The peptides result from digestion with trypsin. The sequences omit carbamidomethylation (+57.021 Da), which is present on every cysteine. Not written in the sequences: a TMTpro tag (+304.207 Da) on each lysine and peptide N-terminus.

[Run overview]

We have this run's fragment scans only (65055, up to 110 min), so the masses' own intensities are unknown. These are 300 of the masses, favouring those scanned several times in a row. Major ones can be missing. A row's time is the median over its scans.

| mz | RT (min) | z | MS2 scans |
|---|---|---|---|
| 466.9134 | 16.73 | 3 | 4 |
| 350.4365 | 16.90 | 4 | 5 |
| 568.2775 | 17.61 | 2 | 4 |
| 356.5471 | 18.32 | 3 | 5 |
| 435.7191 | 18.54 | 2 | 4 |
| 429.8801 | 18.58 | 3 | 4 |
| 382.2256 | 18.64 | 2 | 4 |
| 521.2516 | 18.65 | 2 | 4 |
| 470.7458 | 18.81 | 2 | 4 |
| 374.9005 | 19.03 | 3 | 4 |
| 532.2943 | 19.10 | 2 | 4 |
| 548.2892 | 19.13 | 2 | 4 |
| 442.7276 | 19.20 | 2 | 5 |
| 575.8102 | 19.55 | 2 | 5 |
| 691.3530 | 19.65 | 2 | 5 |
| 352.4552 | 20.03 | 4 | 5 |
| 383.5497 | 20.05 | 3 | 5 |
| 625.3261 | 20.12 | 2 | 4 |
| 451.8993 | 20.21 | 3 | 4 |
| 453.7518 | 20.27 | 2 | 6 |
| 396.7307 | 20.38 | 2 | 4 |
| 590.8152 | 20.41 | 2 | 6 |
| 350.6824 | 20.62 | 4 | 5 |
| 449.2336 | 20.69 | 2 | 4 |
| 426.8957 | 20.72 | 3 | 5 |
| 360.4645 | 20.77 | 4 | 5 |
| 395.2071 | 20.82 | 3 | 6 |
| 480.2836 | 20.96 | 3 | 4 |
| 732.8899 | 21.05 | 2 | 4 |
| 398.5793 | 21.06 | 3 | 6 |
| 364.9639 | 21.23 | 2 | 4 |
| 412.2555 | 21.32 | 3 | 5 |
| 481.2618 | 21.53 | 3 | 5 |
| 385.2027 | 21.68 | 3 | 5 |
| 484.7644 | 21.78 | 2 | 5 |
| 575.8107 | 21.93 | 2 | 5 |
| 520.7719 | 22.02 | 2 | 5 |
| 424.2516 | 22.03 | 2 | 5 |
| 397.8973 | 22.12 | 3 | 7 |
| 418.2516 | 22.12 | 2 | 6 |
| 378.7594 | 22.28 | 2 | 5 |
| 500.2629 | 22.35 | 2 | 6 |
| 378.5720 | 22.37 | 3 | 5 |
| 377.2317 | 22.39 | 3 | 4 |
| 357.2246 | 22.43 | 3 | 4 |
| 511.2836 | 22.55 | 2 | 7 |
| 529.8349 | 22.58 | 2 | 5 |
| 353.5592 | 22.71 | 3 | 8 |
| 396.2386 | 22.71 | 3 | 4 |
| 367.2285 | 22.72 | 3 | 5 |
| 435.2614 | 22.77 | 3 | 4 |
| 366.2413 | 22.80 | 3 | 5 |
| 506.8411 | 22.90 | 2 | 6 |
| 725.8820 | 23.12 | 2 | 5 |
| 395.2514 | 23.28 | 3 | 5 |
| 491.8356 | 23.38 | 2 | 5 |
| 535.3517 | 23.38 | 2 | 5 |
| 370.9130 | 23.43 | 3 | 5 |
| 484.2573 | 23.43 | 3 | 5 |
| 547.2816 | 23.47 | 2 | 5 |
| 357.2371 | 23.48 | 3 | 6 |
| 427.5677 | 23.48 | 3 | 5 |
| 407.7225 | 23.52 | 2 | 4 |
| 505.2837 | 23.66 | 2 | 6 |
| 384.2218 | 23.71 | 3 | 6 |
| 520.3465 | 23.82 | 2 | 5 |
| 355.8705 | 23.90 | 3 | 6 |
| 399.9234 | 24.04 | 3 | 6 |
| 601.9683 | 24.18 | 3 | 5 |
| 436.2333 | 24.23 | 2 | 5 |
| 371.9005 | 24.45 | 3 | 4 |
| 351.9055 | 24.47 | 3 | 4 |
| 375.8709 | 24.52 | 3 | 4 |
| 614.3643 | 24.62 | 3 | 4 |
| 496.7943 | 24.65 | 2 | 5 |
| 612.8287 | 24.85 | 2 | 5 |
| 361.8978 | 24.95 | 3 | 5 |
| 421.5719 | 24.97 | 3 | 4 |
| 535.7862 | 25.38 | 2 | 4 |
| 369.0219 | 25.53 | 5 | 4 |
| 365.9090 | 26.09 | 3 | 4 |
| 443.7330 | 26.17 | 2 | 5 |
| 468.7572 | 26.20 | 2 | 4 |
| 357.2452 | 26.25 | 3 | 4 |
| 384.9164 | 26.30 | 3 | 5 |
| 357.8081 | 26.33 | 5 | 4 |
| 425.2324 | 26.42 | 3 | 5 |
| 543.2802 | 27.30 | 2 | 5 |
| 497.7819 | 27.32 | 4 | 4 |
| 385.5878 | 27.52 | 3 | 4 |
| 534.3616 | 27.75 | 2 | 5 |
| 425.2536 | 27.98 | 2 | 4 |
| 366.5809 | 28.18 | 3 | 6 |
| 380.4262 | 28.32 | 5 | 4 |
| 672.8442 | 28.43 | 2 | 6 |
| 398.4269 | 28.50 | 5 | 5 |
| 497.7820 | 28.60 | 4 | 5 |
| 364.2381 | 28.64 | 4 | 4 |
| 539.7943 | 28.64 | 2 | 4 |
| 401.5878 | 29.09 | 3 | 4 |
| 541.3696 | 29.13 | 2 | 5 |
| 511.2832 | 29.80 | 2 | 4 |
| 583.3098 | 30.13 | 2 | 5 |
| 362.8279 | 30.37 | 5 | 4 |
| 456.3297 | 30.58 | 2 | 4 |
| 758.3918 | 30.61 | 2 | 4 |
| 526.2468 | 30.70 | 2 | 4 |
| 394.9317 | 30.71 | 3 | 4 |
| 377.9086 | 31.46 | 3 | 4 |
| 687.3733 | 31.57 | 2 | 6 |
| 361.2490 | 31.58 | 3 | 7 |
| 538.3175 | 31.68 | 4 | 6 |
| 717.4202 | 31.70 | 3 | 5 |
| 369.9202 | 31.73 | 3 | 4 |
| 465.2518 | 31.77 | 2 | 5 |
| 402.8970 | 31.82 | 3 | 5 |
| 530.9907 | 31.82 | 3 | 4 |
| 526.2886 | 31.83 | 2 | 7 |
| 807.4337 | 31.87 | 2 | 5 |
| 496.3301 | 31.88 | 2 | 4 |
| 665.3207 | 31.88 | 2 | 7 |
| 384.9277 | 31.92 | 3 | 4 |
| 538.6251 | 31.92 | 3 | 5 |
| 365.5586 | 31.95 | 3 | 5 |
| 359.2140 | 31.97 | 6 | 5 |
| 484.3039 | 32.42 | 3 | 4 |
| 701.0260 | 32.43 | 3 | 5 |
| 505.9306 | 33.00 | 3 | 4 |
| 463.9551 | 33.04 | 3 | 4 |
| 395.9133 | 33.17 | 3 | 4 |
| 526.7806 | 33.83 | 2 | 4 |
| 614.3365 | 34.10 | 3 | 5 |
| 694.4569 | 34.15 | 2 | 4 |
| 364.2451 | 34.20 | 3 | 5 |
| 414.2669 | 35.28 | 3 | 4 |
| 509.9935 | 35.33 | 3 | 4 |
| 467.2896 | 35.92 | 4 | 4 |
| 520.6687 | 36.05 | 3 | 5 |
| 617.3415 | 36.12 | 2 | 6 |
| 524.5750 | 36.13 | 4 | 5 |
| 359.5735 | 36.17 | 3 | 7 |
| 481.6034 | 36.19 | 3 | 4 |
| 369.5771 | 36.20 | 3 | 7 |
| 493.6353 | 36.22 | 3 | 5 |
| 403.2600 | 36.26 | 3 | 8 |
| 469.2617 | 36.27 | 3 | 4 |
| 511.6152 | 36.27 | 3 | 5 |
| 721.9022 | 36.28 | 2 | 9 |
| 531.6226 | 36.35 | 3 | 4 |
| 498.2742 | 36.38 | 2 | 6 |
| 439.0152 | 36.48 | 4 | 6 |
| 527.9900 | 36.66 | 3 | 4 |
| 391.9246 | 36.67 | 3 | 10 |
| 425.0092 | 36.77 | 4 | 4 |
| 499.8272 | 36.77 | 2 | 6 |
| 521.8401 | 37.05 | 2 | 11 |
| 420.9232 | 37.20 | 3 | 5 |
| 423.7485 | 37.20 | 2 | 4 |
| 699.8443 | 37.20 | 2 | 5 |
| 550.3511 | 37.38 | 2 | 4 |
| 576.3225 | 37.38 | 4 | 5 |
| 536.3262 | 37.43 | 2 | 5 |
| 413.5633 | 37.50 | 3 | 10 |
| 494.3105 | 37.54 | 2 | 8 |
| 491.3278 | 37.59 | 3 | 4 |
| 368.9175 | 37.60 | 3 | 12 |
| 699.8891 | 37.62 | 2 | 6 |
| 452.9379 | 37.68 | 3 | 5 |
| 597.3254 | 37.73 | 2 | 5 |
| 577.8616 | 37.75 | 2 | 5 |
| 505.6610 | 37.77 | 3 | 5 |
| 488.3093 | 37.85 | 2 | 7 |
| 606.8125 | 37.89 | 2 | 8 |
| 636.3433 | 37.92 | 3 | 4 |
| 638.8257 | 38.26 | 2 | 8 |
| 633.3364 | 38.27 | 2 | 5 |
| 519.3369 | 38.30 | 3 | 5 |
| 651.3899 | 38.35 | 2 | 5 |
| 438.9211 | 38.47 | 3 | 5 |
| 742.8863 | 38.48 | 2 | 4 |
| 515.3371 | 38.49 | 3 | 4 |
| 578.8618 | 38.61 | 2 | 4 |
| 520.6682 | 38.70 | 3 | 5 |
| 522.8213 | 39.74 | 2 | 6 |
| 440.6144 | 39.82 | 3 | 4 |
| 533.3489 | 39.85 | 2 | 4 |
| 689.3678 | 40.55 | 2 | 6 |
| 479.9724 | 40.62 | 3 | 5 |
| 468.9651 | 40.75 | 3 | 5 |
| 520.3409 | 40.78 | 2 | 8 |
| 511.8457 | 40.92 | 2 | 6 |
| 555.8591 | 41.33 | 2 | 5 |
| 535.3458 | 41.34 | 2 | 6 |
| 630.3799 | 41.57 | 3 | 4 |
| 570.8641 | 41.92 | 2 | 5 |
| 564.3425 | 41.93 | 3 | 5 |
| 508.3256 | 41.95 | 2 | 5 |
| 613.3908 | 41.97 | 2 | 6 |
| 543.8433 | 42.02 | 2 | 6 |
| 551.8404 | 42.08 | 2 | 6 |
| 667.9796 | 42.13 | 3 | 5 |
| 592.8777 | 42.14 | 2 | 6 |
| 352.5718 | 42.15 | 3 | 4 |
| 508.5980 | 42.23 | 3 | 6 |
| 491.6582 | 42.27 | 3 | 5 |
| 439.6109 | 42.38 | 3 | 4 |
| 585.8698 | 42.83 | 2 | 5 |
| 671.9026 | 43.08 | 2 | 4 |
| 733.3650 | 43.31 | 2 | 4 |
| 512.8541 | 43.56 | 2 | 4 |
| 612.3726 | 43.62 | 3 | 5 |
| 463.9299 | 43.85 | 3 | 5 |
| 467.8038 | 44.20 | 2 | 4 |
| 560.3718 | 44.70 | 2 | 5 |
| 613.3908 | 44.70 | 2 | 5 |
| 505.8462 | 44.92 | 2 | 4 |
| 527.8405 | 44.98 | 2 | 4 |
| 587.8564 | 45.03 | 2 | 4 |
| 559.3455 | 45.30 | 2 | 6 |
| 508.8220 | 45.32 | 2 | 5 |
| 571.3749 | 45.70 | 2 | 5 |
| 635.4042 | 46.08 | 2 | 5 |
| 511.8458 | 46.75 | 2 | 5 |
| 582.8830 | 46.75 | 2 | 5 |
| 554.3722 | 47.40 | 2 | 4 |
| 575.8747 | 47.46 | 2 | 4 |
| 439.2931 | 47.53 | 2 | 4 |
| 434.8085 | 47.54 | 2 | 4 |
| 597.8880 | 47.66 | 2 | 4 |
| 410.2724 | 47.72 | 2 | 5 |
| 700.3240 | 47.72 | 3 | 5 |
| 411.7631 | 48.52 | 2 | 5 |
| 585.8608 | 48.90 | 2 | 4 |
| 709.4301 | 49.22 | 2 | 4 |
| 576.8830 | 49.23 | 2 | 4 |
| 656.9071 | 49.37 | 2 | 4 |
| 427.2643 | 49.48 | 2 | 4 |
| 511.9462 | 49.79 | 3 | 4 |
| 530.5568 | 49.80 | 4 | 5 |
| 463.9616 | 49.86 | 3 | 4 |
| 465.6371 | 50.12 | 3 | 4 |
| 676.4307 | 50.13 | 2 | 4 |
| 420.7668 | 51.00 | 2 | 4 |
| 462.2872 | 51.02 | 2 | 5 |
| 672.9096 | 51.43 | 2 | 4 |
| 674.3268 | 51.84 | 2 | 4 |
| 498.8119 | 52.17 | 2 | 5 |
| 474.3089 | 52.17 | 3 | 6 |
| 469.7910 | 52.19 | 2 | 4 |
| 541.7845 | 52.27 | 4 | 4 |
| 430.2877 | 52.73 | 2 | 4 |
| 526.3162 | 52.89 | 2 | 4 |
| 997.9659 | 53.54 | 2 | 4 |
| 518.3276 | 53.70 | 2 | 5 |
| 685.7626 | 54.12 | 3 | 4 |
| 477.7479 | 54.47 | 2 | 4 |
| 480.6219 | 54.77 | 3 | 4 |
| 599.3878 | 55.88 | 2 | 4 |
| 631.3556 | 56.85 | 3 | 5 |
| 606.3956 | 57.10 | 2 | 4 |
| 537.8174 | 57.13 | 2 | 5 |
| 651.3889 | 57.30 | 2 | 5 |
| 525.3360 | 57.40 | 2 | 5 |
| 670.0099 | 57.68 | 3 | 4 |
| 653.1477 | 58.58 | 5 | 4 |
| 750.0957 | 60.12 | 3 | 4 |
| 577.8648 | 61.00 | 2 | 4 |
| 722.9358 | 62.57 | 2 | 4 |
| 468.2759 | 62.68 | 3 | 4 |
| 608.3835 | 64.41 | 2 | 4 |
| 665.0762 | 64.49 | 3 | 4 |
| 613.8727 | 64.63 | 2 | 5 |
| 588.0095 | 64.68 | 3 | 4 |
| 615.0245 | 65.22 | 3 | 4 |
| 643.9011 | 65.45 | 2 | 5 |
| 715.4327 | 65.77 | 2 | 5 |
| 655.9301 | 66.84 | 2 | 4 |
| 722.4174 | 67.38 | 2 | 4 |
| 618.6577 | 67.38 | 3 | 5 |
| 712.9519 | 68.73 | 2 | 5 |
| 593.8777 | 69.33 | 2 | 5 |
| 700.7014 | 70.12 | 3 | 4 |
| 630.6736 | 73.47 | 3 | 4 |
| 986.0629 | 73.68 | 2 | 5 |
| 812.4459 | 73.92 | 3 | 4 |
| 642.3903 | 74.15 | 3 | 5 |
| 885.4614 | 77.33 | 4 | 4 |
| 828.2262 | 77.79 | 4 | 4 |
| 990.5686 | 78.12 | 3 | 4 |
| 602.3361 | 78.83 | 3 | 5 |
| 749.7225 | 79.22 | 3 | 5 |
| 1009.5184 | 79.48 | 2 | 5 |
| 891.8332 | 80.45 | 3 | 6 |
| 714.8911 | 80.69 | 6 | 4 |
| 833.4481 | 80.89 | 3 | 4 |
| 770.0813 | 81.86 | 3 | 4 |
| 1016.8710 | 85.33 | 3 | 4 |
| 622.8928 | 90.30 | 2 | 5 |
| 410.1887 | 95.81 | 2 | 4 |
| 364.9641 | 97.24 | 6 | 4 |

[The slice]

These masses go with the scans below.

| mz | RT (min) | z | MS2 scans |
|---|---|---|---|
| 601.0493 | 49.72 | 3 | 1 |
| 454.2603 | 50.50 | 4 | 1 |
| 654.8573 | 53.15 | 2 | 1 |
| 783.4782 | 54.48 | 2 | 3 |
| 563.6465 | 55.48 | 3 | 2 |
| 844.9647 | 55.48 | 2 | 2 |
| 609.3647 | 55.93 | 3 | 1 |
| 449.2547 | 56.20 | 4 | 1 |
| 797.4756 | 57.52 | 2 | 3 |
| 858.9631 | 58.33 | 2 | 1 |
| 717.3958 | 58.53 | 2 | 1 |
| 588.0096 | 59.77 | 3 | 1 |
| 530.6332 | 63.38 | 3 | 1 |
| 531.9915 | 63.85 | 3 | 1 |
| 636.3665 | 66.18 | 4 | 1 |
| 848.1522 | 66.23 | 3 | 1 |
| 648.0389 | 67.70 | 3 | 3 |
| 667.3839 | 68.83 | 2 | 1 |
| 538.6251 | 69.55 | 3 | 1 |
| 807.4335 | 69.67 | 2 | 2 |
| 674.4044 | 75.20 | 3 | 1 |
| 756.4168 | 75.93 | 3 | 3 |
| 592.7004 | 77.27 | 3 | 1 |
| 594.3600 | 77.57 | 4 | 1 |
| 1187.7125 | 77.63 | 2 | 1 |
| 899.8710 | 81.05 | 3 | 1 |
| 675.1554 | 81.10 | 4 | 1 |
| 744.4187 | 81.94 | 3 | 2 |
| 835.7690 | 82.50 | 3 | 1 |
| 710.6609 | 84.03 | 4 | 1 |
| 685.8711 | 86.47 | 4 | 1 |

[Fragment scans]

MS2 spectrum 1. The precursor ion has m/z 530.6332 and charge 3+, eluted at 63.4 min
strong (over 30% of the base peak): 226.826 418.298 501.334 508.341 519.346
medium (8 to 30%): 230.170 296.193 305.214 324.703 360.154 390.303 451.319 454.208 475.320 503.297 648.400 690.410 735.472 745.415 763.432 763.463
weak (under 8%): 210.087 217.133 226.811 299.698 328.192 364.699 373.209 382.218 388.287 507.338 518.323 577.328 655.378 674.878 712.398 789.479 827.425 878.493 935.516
Leading candidate: ITPFN[Deamidated]GM[Oxidation]GK
Confidence in the match: high, 99%
Marked peaks: 451.319 [y1], 508.341 [y2], 655.378 [y3], 328.192 [y3^2], 712.398 [y4], 827.425 [y5], 418.298 [b1], 519.346 [b2], 763.463 [b4], 878.493 [b5], 935.516 [b6], 296.193 [y3-CH4SO^2], 648.400 [y4-CH4SO], 501.334 [b2-H2O], 390.303 [a1], 735.472 [a4], 360.154 [internal-PFN[Deamidated]], 305.214 [tag ion]

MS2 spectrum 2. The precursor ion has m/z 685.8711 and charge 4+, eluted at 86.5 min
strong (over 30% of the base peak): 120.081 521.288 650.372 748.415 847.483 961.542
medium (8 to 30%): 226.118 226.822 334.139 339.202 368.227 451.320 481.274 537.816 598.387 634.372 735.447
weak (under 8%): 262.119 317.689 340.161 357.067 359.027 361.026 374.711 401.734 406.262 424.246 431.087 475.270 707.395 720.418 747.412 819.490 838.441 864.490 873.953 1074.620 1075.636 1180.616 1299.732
Leading candidate: TDLNVFADFNPQLPEHFK
Confidence in the match: high, 99%
Marked peaks: 451.320 [y1], 598.387 [y2], 735.447 [y3], 368.227 [y3^2], 864.490 [y4], 961.542 [y5], 481.274 [y5^2], 1074.620 [y6], 537.816 [y6^2], 1299.732 [y8], 650.372 [y8^2], 707.395 [y9^2], 838.441 [y11^2], 873.953 [y12^2], 406.262 [b1], 521.288 [b2], 634.372 [b3], 748.415 [b4], 847.483 [b5], 1180.616 [b8], 720.418 [a4], 819.490 [a5], 226.118 [internal-PQ], 262.119 [internal-FN], 334.139 [internal-FAD], 339.202 [internal-PQL], 340.161 [internal-NPQ], 120.081 [Imm-F]

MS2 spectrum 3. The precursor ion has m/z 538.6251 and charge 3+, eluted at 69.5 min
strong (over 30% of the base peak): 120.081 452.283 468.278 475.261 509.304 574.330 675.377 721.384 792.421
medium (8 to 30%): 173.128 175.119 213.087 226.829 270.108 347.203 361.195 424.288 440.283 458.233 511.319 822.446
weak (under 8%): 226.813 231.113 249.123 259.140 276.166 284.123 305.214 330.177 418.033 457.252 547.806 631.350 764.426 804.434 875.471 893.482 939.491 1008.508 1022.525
Leading candidate: FGPDAFTVQATR
Confidence in the match: high, 99%
Marked peaks: 175.119 [y1], 276.166 [y2], 347.203 [y3], 475.261 [y4], 574.330 [y5], 675.377 [y6], 822.446 [y7], 893.482 [y8], 1008.508 [y9], 452.283 [b1], 509.304 [b2], 721.384 [b4], 792.421 [b5], 939.491 [b6], 259.140 [y2-NH3], 330.177 [y3-NH3], 457.252 [y4-H2O], 458.233 [y4-NH3], 804.434 [y7-H2O], 875.471 [y8-H2O], 1022.525 [b7-H2O], 424.288 [a1], 764.426 [a5], 213.087 [internal-PD], 231.113 [internal-FT-H2O], 249.123 [internal-FT], 270.108 [internal-GPD], 284.123 [internal-PDA], 120.081 [Imm-F], 305.214 [tag ion]

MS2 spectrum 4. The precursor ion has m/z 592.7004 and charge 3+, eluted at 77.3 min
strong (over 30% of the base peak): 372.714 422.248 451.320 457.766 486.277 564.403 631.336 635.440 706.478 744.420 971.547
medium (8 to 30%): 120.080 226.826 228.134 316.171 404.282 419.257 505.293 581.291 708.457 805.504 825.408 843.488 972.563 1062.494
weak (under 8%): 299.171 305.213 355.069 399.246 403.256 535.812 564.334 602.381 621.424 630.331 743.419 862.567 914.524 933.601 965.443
Leading candidate: NPDIVAGVAALK
Confidence in the match: high, 99%
Marked peaks: 451.320 [y1], 564.403 [y2], 635.440 [y3], 706.478 [y4], 862.567 [y6], 933.601 [y7], 419.257 [b1], 631.336 [b3], 744.420 [b4], 843.488 [b5], 914.524 [b6], 971.547 [b7], 228.134 [internal-VAG], 299.171 [internal-AGVA], 305.213 [tag ion]
Probably mixed in: M[Oxidation]EPFFPSGLK [z=3] - 581.291 [b2], 621.424 [y3], 708.457 [y4], 805.504 [y5], 825.408 [b4]

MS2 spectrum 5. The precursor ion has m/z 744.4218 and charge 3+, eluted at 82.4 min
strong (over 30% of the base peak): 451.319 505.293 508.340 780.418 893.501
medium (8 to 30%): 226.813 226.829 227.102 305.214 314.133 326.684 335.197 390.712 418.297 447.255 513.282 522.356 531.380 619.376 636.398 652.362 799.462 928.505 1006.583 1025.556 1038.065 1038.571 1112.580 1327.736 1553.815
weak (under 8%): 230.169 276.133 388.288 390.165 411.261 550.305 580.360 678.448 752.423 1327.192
Leading candidate: AEFQIIISPEYQGK
Confidence in the match: high, 99%
Marked peaks: 451.319 [y1], 508.340 [y2], 636.398 [y3], 799.462 [y4], 928.505 [y5], 1025.556 [y6], 513.282 [y6^2], 1112.580 [y7], 505.293 [b2], 652.362 [b3], 780.418 [b4], 893.501 [b5], 1006.583 [b6], 619.376 [y3-NH3], 752.423 [a4], 227.102 [internal-PE], 276.133 [internal-FQ], 314.133 [internal-SPE], 390.165 [internal-PEY], 411.261 [internal-IISP], 305.214 [tag ion]

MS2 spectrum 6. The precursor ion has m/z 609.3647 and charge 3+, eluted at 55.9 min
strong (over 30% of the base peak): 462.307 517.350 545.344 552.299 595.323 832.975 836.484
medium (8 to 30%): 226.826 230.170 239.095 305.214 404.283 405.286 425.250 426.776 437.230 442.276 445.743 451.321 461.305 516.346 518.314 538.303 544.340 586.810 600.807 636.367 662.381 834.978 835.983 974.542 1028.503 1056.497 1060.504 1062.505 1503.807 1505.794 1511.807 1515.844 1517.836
Leading candidate: KDYQQLPGLR
Confidence in the match: low, 60%
Marked peaks: 442.276 [y4], 974.542 [y8], 426.776 [b2^2], 636.367 [b5^2], 425.250 [y4-NH3], 305.214 [tag ion]

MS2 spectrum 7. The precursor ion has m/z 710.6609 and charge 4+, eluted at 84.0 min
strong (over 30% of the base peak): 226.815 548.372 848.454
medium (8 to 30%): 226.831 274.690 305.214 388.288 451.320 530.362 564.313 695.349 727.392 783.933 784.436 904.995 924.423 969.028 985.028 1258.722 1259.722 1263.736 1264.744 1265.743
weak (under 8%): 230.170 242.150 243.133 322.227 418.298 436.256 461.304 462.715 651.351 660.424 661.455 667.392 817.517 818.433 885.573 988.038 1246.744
Leading candidate: MGAMNDPKLELQIELPK
Confidence in the match: high, 99%
Marked peaks: 451.320 [y1], 548.372 [y2], 274.690 [y2^2], 661.455 [y3], 436.256 [b1], 564.313 [b3], 695.349 [b4], 924.423 [b6], 727.392 [b8^2], 783.933 [b9^2], 848.454 [b10^2], 904.995 [b11^2], 969.028 [b12^2], 530.362 [y2-H2O], 885.573 [y5-H2O], 242.150 [internal-LQ], 243.133 [internal-LE], 305.214 [tag ion], 784.436 [b9^2+i]

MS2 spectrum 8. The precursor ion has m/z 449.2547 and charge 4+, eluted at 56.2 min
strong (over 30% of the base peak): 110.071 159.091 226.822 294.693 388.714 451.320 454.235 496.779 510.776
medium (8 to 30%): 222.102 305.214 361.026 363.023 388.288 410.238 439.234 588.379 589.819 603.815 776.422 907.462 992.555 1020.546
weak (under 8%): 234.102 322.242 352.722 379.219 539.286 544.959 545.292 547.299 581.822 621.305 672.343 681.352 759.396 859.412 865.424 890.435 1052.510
Leading candidate: RAEN[Deamidated]MLWHK
Confidence in the match: fairly high, 95%
Marked peaks: 451.320 [y1], 588.379 [y2], 294.693 [y2^2], 776.422 [b4], 388.714 [b4^2], 907.462 [b5], 454.235 [b5^2], 1020.546 [b6], 510.776 [b6^2], 603.815 [b7^2], 672.343 [b8^2], 379.219 [y3-NH3^2], 759.396 [b4-NH3], 890.435 [b5-NH3], 992.555 [a6], 110.071 [Imm-H], 159.091 [Imm-W], 305.214 [tag ion]

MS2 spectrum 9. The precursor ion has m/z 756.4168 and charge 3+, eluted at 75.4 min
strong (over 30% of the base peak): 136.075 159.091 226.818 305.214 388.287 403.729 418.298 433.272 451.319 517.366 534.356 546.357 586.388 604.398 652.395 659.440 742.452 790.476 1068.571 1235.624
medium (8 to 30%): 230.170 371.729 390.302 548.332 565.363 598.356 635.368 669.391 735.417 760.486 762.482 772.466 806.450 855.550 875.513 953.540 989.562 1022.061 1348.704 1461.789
Leading candidate: QLLTDNMDILHAM[Oxidation]K
Confidence in the match: high, 99%
Marked peaks: 451.319 [y1], 598.356 [y2], 669.391 [y3], 806.450 [y4], 403.729 [y4^2], 433.272 [b1], 546.357 [b2], 659.440 [b3], 760.486 [b4], 875.513 [b5], 989.562 [b6], 1235.624 [b8], 1348.704 [b9], 1461.789 [b10], 534.356 [y2-CH4SO], 742.452 [y4-CH4SO], 371.729 [y4-CH4SO^2], 305.214 [tag ion]

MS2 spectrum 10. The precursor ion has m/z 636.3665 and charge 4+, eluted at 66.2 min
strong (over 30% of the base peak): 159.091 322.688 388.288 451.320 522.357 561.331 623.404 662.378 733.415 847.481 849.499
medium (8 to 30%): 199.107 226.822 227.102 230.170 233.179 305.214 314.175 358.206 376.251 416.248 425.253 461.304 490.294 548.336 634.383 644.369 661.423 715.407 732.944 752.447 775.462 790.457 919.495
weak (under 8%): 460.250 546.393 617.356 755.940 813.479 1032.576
Leading candidate: ANATAWLKDNPETAK
Confidence in the match: high, 99%
Marked peaks: 451.320 [y1], 522.357 [y2], 623.404 [y3], 752.447 [y4], 849.499 [y5], 425.253 [y5^2], 755.940 [y8^2], 376.251 [b1], 490.294 [b2], 561.331 [b3], 662.378 [b4], 733.415 [b5], 919.495 [b6], 1032.576 [b7], 732.944 [b8^2], 790.457 [b9^2], 847.481 [b10^2], 416.248 [y5-H2O^2], 644.369 [b4-H2O], 715.407 [b5-H2O], 634.383 [a4], 199.107 [internal-PE-CO], 227.102 [internal-PE], 546.393 [internal-LK], 548.336 [internal-KD], 661.423 [internal-LKD], 775.462 [internal-LKDN], 159.091 [Imm-W], 305.214 [tag ion]

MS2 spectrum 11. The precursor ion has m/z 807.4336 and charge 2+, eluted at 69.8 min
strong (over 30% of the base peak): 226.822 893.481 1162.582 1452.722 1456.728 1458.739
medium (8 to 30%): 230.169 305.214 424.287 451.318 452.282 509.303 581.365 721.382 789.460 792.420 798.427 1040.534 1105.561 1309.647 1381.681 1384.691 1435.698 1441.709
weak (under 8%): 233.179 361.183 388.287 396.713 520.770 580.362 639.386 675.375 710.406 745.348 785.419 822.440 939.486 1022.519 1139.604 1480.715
Same neutral mass as scan 3, in a different charge state and at about the same time. The peaks in common include that scan's b1, b2, b4, b5, b6, y6, y7 and y8.
Leading candidate: FGPDAFTVQATR
Confidence in the match: high, 99%
Marked peaks: 675.375 [y6], 822.440 [y7], 893.481 [y8], 1105.561 [y10], 1162.582 [y11], 452.282 [b1], 509.303 [b2], 721.382 [b4], 792.420 [b5], 939.486 [b6], 1040.534 [b7], 1139.604 [b8], 1022.519 [b7-H2O], 424.287 [a1], 798.427 [p-H2O^2], 305.214 [tag ion]

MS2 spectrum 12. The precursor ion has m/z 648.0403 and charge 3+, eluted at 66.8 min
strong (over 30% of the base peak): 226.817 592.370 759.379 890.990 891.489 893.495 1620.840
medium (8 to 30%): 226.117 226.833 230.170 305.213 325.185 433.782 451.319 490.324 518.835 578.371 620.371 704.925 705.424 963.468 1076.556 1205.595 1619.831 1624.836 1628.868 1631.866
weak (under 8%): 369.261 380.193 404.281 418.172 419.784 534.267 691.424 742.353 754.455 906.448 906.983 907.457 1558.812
Leading candidate: KEIGFPQVMER
Confidence in the match: high, 99%
Marked peaks: 534.267 [y4], 759.379 [y6], 380.193 [y6^2], 906.448 [y7], 963.468 [y8], 1076.556 [y9], 1205.595 [y10], 369.261 [b1^2], 433.782 [b2^2], 490.324 [b3^2], 518.835 [b4^2], 592.370 [b5^2], 704.925 [b7^2], 754.455 [b8^2], 418.172 [y3-NH3], 742.353 [y6-NH3], 325.185 [internal-PQV], 305.213 [tag ion], 705.424 [b7^2+i]

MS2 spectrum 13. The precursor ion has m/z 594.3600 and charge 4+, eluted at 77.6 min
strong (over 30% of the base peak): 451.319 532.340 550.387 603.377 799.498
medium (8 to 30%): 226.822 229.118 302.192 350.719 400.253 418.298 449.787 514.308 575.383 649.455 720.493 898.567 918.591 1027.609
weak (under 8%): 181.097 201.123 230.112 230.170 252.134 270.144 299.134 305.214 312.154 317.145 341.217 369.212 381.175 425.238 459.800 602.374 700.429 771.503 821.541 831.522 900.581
Leading candidate: INAPVVEISTQPTAVVK
Confidence in the match: high, 99%
Marked peaks: 451.319 [y1], 550.387 [y2], 649.455 [y3], 720.493 [y4], 821.541 [y5], 918.591 [y6], 459.800 [y6^2], 418.298 [b1], 532.340 [b2], 603.377 [b3], 700.429 [b4], 799.498 [b5], 898.567 [b6], 1027.609 [b7], 900.581 [y6-H2O], 575.383 [a3], 771.503 [a5], 201.123 [internal-IS], 229.118 [internal-VE], 230.112 [internal-TQ], 252.134 [internal-PTA-H2O], 270.144 [internal-PTA], 299.134 [internal-STQ-H2O], 317.145 [internal-STQ], 369.212 [internal-PTAV], 425.238 [internal-PVVE], 305.214 [tag ion]

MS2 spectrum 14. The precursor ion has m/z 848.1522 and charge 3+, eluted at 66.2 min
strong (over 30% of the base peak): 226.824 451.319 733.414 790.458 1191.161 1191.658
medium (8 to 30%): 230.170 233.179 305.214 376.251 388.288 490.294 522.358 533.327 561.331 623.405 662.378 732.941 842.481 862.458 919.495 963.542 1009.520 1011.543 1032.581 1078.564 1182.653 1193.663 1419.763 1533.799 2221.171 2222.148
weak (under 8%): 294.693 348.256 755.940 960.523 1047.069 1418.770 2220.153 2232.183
Same neutral mass as scan 10, in a different charge state and at about the same time. Recurring here: scan 10's b6, b7, b8^2, b9^2, y1, y2, y3 and y8^2.
Leading candidate: ANATAWLKDNPETAK
Confidence in the match: high, 99%
Marked peaks: 451.319 [y1], 522.358 [y2], 623.405 [y3], 963.542 [y6], 1078.564 [y7], 755.940 [y8^2], 376.251 [b1], 490.294 [b2], 561.331 [b3], 662.378 [b4], 733.414 [b5], 919.495 [b6], 1032.581 [b7], 732.941 [b8^2], 790.458 [b9^2], 960.523 [b12^2], 348.256 [a1], 842.481 [p-NH3^3], 305.214 [tag ion]

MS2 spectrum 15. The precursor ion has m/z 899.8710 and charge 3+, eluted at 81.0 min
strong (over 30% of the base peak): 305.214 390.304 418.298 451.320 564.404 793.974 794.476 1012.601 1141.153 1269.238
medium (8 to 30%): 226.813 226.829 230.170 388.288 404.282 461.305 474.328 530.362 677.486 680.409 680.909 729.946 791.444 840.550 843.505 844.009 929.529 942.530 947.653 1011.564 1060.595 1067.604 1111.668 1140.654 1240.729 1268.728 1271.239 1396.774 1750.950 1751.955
Leading candidate: IPKPGEEVQVGDYLLK
Confidence in the match: high, 99%
Marked peaks: 451.320 [y1], 564.404 [y2], 677.486 [y3], 840.550 [y4], 1012.601 [y6], 1111.668 [y7], 1750.950 [y13], 1140.654 [y15^2], 418.298 [b1], 947.653 [b3], 474.328 [b3^2], 680.409 [b7^2], 729.946 [b8^2], 793.974 [b9^2], 843.505 [b10^2], 929.529 [b12^2], 1067.604 [b14^2], 390.304 [a1], 530.362 [internal-PK], 305.214 [tag ion], 680.909 [b7^2+i], 794.476 [b9^2+i], 844.009 [b10^2+i], 1141.153 [y15^2+i], 1751.955 [y13+i]

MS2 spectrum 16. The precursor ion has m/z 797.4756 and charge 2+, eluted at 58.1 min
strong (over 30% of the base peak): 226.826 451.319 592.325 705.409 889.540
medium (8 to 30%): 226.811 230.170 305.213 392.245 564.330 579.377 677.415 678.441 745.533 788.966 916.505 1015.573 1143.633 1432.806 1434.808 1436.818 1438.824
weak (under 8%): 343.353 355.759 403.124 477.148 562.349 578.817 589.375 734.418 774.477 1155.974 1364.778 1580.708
Leading candidate: ST[Formyl]ALPNVQK
Confidence in the match: fairly high, 85%
Marked peaks: 451.319 [y1], 579.377 [y2], 678.441 [y3], 889.540 [y5], 392.245 [b1], 592.325 [b3], 705.409 [b4], 916.505 [b6], 1015.573 [b7], 1143.633 [b8], 562.349 [y2-NH3], 774.477 [y4-H2O], 564.330 [a3], 677.415 [a4], 788.966 [p-NH3^2], 305.213 [tag ion]

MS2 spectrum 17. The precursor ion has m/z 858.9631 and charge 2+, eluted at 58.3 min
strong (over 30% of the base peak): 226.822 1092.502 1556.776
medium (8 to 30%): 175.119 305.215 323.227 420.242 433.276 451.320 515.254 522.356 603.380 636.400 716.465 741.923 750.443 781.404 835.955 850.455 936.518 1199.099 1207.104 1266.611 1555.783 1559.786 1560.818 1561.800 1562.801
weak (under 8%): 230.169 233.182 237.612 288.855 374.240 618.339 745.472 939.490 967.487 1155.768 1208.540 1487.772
Leading candidate: S[Formyl]PTYWNNAK
Confidence in the match: fairly high, 85%
Marked peaks: 451.320 [y1], 522.356 [y2], 636.400 [y3], 750.443 [y4], 936.518 [y5], 420.242 [b1], 618.339 [b3], 781.404 [b4], 967.487 [b5], 1266.611 [b8], 939.490 [a5], 850.455 [p-NH3^2], 305.215 [tag ion]

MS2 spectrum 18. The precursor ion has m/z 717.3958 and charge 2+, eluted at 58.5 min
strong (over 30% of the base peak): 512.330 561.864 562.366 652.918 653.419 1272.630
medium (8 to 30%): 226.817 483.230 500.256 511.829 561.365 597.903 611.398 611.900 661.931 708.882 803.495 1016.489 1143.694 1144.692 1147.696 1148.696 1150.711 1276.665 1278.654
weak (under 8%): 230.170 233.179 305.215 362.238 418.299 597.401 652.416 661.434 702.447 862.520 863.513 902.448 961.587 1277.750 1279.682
Leading candidate: LNGITMPNNR
Confidence in the match: fairly high, 90%
Marked peaks: 500.256 [y4], 902.448 [y8], 1016.489 [y9], 418.299 [b1], 702.447 [b4], 803.495 [b5], 483.230 [y4-NH3], 561.365 [a3], 708.882 [p-NH3^2], 305.215 [tag ion]

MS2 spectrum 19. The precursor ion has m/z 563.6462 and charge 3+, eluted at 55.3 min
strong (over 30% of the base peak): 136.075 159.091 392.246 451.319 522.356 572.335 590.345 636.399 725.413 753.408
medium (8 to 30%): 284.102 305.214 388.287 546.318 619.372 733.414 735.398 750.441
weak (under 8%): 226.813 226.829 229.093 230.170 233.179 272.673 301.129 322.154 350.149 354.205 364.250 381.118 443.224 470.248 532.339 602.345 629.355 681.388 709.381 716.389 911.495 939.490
Relative to scan 17, the neutral mass is about 27.99 Da lighter. The peaks in common include that scan's y1, y2, y3 and y4. Moved by the same mass: that scan's b1 to 392.246, b3 to 590.345, b4 to 753.408, b5 to 939.490.
Leading candidate: SPTYWNNAK
Confidence in the match: high, 99%
Marked peaks: 451.319 [y1], 522.356 [y2], 636.399 [y3], 750.441 [y4], 392.246 [b1], 590.345 [b3], 753.408 [b4], 939.490 [b5], 619.372 [y3-NH3], 733.414 [y4-NH3], 572.335 [b3-H2O], 735.398 [b4-H2O], 364.250 [a1], 725.413 [a4], 911.495 [a5], 229.093 [internal-NN], 301.129 [internal-WN], 322.154 [internal-YW-CO], 350.149 [internal-YW], 136.075 [Imm-Y], 159.091 [Imm-W], 305.214 [tag ion]

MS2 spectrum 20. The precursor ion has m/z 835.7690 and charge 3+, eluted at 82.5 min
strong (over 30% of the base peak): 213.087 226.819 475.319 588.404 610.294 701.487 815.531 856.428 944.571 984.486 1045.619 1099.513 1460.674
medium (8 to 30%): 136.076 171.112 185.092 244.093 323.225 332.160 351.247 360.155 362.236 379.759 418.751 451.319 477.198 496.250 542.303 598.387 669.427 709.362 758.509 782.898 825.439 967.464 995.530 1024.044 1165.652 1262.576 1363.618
Leading candidate: GILLGGETPTYDQFVNGTYR
Confidence in the match: high, 99%
Marked peaks: 496.250 [y4], 610.294 [y5], 709.362 [y6], 856.428 [y7], 984.486 [y8], 1099.513 [y9], 1262.576 [y10], 1363.618 [y11], 1460.674 [y12], 362.236 [b1], 475.319 [b2], 588.404 [b3], 701.487 [b4], 758.509 [b5], 815.531 [b6], 944.571 [b7], 1045.619 [b8], 967.464 [y8-NH3], 171.112 [internal-LG], 244.093 [internal-DQ], 477.198 [internal-PTYD], 136.076 [Imm-Y]

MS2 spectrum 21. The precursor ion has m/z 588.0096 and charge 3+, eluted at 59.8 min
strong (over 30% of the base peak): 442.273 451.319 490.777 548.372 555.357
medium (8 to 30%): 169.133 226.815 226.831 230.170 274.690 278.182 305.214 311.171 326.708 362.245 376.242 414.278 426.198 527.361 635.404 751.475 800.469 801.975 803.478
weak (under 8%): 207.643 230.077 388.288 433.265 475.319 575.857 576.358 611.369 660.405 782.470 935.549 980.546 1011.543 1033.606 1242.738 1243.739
Leading candidate: HLPVNDFSPK
Confidence in the match: high, 99%
Marked peaks: 451.319 [y1], 548.372 [y2], 274.690 [y2^2], 635.404 [y3], 782.470 [y4], 1011.543 [y6], 442.273 [b1], 555.357 [b2], 278.182 [b2^2], 326.708 [b3^2], 751.475 [b4], 376.242 [b4^2], 433.265 [b5^2], 980.546 [b6], 490.777 [b6^2], 414.278 [a1], 527.361 [a2], 230.077 [internal-ND], 311.171 [internal-PVN], 426.198 [internal-PVND], 305.214 [tag ion]

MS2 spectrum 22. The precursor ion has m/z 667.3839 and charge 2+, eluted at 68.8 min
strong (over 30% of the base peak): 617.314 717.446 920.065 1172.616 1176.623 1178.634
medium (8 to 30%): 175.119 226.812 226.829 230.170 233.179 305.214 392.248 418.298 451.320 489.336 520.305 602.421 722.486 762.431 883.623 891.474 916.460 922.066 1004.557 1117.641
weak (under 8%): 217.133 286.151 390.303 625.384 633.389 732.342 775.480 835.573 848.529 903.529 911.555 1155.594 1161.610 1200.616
Leading candidate: LALDWQQR
Confidence in the match: high, 99%
Marked peaks: 175.119 [y1], 617.314 [y4], 732.342 [y5], 916.460 [y7], 418.298 [b1], 489.336 [b2], 602.421 [b3], 717.446 [b4], 903.529 [b5], 286.151 [y2-NH3], 390.303 [a1], 305.214 [tag ion]
Probably mixed in: SQLEEIIKK [z=3] - 451.320 [y1], 520.305 [b2], 633.389 [b3], 762.431 [b4], 883.623 [y2], 891.474 [b5], 1004.557 [b6], 1117.641 [b7]

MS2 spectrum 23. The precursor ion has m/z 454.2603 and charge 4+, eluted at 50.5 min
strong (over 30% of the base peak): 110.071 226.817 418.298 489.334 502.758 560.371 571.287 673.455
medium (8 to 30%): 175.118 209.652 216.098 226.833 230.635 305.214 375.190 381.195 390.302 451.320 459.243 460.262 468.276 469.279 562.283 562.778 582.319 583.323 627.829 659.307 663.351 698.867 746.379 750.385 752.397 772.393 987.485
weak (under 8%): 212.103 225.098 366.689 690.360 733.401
Leading candidate: IAALHSQLTDRER
Confidence in the match: high, 99%
Marked peaks: 175.118 [y1], 460.262 [y3], 230.635 [y3^2], 459.243 [y7^2], 502.758 [y8^2], 571.287 [y9^2], 381.195 [y9^3], 627.829 [y10^2], 663.351 [y11^2], 698.867 [y12^2], 418.298 [b1], 489.334 [b2], 560.371 [b3], 673.455 [b4], 659.307 [y5-NH3], 772.393 [y6-NH3], 987.485 [y8-NH3], 562.283 [y9-H2O^2], 562.778 [y9-NH3^2], 690.360 [y12-NH3^2], 390.302 [a1], 216.098 [internal-SQ], 225.098 [internal-HS], 110.071 [Imm-H], 305.214 [tag ion]

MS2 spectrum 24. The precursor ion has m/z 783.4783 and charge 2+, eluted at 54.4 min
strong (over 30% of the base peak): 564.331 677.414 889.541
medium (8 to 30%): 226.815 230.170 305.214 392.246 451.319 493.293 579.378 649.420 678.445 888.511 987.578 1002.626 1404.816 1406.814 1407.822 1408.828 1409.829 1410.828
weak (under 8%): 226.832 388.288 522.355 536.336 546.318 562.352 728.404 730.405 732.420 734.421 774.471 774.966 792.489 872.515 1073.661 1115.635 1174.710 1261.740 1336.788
Against scan 16, this peptide measures about 27.99 Da lighter. The peaks in common include scan 16's b1, y1, y2, y3 and y5. Moved by the same mass: scan 16's b3 to 564.331, b4 to 677.414, b6 to 888.511, b7 to 987.578, b8 to 1115.635.
Leading candidate: STALPNVQK
Confidence in the match: high, 99%
Marked peaks: 451.319 [y1], 579.378 [y2], 678.445 [y3], 792.489 [y4], 889.541 [y5], 1002.626 [y6], 1073.661 [y7], 1174.710 [y8], 392.246 [b1], 493.293 [b2], 564.331 [b3], 677.414 [b4], 774.471 [b5], 888.511 [b6], 987.578 [b7], 1115.635 [b8], 562.352 [y2-NH3], 872.515 [y5-NH3], 546.318 [b3-H2O], 536.336 [a3], 649.420 [a4], 774.966 [p-NH3^2], 305.214 [tag ion]

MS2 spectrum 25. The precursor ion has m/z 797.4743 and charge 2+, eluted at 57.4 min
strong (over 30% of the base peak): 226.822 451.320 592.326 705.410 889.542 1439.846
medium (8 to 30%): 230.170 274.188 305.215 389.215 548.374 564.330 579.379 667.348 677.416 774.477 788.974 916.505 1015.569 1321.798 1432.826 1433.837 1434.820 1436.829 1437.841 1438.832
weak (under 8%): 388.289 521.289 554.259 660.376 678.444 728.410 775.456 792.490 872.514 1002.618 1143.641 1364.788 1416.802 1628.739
Same precursor as scan 16. A modification may sit on another residue here, which would move the fragments between the two sites. The peaks in common include that scan's b4, b6, b7, b8, y1, y2, y3 and y5.
Leading candidate: S[Formyl]TALPNVQK
Confidence in the match: low, 55%
Alternatives: ST[Formyl]ALPNVQK (very low, 35%)
Marked peaks (first sequence): 451.320 [y1], 579.379 [y2], 678.444 [y3], 792.490 [y4], 889.542 [y5], 1002.618 [y6], 521.289 [b2], 592.326 [b3], 705.410 [b4], 916.505 [b6], 1015.569 [b7], 1143.641 [b8], 774.477 [y4-H2O], 775.456 [y4-NH3], 872.514 [y5-NH3], 564.330 [a3], 677.416 [a4], 305.215 [tag ion]

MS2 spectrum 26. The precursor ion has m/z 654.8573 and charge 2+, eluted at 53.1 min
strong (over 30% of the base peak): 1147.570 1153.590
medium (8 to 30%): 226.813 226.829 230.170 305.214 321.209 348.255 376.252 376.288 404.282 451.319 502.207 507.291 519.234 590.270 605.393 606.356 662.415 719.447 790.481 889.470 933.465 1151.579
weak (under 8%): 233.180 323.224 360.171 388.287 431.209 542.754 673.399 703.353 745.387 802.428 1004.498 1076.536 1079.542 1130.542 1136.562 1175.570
Leading candidate: AMVIAPCSR
Confidence in the match: high, 99%
Marked peaks: 519.234 [y4], 590.270 [y5], 703.353 [y6], 802.428 [y7], 933.465 [y8], 376.252 [b1], 507.291 [b2], 606.356 [b3], 719.447 [b4], 790.481 [b5], 502.207 [y4-NH3], 348.255 [a1], 305.214 [tag ion]

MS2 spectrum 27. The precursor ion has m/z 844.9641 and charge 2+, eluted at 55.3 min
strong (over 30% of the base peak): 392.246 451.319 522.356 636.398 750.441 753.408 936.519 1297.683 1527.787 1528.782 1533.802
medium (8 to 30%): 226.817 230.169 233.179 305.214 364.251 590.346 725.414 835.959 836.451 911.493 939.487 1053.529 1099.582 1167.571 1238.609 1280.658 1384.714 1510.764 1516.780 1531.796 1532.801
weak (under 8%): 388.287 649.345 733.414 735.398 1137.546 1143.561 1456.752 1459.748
Same neutral mass as scan 19, at another charge and at about the same time. Recurring here: scan 19's b1, b3, b4, b5, y1, y2, y3 and y4.
Leading candidate: SPTYWNNAK
Confidence in the match: high, 99%
Marked peaks: 451.319 [y1], 522.356 [y2], 636.398 [y3], 750.441 [y4], 936.519 [y5], 1099.582 [y6], 1297.683 [y8], 649.345 [y8^2], 392.246 [b1], 590.346 [b3], 753.408 [b4], 939.487 [b5], 1053.529 [b6], 1167.571 [b7], 1238.609 [b8], 733.414 [y4-NH3], 1280.658 [y8-NH3], 735.398 [b4-H2O], 364.251 [a1], 725.414 [a4], 911.493 [a5], 835.959 [p-H2O^2], 836.451 [p-NH3^2], 305.214 [tag ion]

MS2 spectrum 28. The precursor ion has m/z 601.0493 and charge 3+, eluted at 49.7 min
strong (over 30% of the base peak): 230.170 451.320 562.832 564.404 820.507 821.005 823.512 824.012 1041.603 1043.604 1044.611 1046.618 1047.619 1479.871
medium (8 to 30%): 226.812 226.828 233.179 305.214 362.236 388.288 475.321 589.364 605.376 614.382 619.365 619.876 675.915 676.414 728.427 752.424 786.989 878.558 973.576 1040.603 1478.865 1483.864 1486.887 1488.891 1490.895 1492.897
Leading candidate: GKESNIIK
Confidence in the match: high, 99%
Marked peaks: 451.320 [y1], 564.404 [y2], 878.558 [y5], 362.236 [b1], 562.832 [b5^2], 675.915 [b7^2], 305.214 [tag ion], 676.414 [b7^2+i]

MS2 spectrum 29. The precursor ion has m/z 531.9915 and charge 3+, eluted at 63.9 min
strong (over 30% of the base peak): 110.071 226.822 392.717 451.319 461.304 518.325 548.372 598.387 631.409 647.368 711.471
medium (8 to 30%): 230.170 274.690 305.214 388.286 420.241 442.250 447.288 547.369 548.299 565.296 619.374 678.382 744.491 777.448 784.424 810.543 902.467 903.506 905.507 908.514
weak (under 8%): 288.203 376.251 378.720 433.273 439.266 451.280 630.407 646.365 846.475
Leading candidate: N[Deamidated]GAVHVIFK
Confidence in the match: high, 99%
Marked peaks: 451.319 [y1], 598.387 [y2], 711.471 [y3], 810.543 [y4], 420.241 [b1], 548.299 [b3], 647.368 [b4], 784.424 [b5], 392.717 [b5^2], 442.250 [b6^2], 619.374 [a4], 110.071 [Imm-H], 305.214 [tag ion]

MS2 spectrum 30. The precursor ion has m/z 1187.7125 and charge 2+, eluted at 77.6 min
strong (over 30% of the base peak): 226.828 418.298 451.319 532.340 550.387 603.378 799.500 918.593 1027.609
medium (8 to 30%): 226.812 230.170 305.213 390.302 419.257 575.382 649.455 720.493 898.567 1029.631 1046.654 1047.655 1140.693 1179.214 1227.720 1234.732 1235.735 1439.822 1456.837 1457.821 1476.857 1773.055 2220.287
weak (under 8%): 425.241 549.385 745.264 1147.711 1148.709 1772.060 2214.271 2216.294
The same neutral mass as scan 13, at another charge and at about the same time. Shared peaks include that scan's b5, b6, b7, y1, y2, y3, y4 and y6.
Leading candidate: INAPVVEISTQPTAVVK
Confidence in the match: high, 99%
Marked peaks: 451.319 [y1], 550.387 [y2], 649.455 [y3], 720.493 [y4], 918.593 [y6], 1046.654 [y7], 1234.732 [y9], 1476.857 [y11], 1772.060 [y14], 418.298 [b1], 532.340 [b2], 603.378 [b3], 799.500 [b5], 898.567 [b6], 1027.609 [b7], 1140.693 [b8], 1227.720 [b9], 1456.837 [b11], 1029.631 [y7-NH3], 390.302 [a1], 575.382 [a3], 425.241 [internal-PVVE], 305.213 [tag ion], 1047.655 [y7+i], 1235.735 [y9+i], 1773.055 [y14+i]

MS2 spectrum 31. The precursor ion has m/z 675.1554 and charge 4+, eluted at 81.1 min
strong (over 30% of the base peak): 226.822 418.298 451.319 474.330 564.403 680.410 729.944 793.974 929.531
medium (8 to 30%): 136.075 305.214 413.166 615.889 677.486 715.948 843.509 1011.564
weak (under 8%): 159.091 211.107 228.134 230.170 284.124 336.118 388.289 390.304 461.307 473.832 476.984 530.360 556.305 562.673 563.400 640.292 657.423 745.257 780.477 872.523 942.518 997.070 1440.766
The same neutral mass as scan 15, in a different charge state and at about the same time. The peaks in common include that scan's b7^2, b8^2, b9^2, b10^2, b12^2, y1, y2 and y3.
Leading candidate: IPKPGEEVQVGDYLLK
Confidence in the match: high, 99%
Marked peaks: 451.319 [y1], 564.403 [y2], 677.486 [y3], 418.298 [b1], 474.330 [b3^2], 615.889 [b6^2], 680.410 [b7^2], 729.944 [b8^2], 793.974 [b9^2], 843.509 [b10^2], 929.531 [b12^2], 390.304 [a1], 228.134 [internal-VQ], 284.124 [internal-PGE], 336.118 [internal-GDY], 413.166 [internal-PGEE], 530.360 [internal-PK], 640.292 [internal-PGEEVQ], 942.518 [internal-PKPGEE], 136.075 [Imm-Y], 305.214 [tag ion]

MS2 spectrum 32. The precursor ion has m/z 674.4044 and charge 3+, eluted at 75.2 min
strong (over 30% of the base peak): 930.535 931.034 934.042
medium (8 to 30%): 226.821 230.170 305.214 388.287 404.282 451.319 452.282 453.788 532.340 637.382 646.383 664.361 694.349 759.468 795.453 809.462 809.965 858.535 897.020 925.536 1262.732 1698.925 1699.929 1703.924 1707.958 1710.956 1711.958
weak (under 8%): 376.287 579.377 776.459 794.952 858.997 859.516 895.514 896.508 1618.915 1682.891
Leading candidate: VQNIVQELRGEK
Confidence in the match: high, 99%
Marked peaks: 451.319 [y1], 637.382 [y3], 453.788 [y5^2], 1262.732 [y8], 809.462 [y11^2], 404.282 [b1], 532.340 [b2], 646.383 [b3], 759.468 [b4], 858.535 [b5], 776.459 [y4-NH3], 376.287 [a1], 305.214 [tag ion]

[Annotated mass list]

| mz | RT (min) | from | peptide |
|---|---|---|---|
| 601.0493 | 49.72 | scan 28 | GKESNIIK |
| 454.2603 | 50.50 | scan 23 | IAALHSQLTDRER |
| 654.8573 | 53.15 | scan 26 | AMVIAPCSR |
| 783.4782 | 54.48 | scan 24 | STALPNVQK |
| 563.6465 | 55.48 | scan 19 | SPTYWNNAK |
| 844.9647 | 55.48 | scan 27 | SPTYWNNAK |
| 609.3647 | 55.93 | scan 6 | KDYQQLPGLR (uncertain) |
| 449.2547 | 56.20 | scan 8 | RAEN[Deamidated]MLWHK |
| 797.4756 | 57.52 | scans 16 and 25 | ST[Formyl]ALPNVQK |
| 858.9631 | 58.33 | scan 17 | S[Formyl]PTYWNNAK |
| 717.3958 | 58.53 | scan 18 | LNGITMPNNR |
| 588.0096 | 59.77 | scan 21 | HLPVNDFSPK |
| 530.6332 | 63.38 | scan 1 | ITPFN[Deamidated]GM[Oxidation]GK |
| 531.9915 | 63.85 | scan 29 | N[Deamidated]GAVHVIFK |
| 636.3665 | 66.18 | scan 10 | ANATAWLKDNPETAK |
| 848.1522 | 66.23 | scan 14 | ANATAWLKDNPETAK |
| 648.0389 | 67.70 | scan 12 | KEIGFPQVMER |
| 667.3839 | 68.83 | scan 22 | LALDWQQR |
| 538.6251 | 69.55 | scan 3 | FGPDAFTVQATR |
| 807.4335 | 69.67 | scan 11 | FGPDAFTVQATR |
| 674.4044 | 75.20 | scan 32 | VQNIVQELRGEK |
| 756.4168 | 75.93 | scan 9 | QLLTDNMDILHAM[Oxidation]K |
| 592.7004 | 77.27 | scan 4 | NPDIVAGVAALK |
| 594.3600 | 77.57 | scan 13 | INAPVVEISTQPTAVVK |
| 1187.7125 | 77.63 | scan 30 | INAPVVEISTQPTAVVK |
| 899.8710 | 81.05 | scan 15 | IPKPGEEVQVGDYLLK |
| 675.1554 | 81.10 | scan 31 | IPKPGEEVQVGDYLLK |
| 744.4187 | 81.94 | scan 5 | AEFQIIISPEYQGK |
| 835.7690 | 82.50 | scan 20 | GILLGGETPTYDQFVNGTYR |
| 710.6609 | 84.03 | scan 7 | MGAMNDPKLELQIELPK |
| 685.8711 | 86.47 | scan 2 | TDLNVFADFNPQLPEHFK |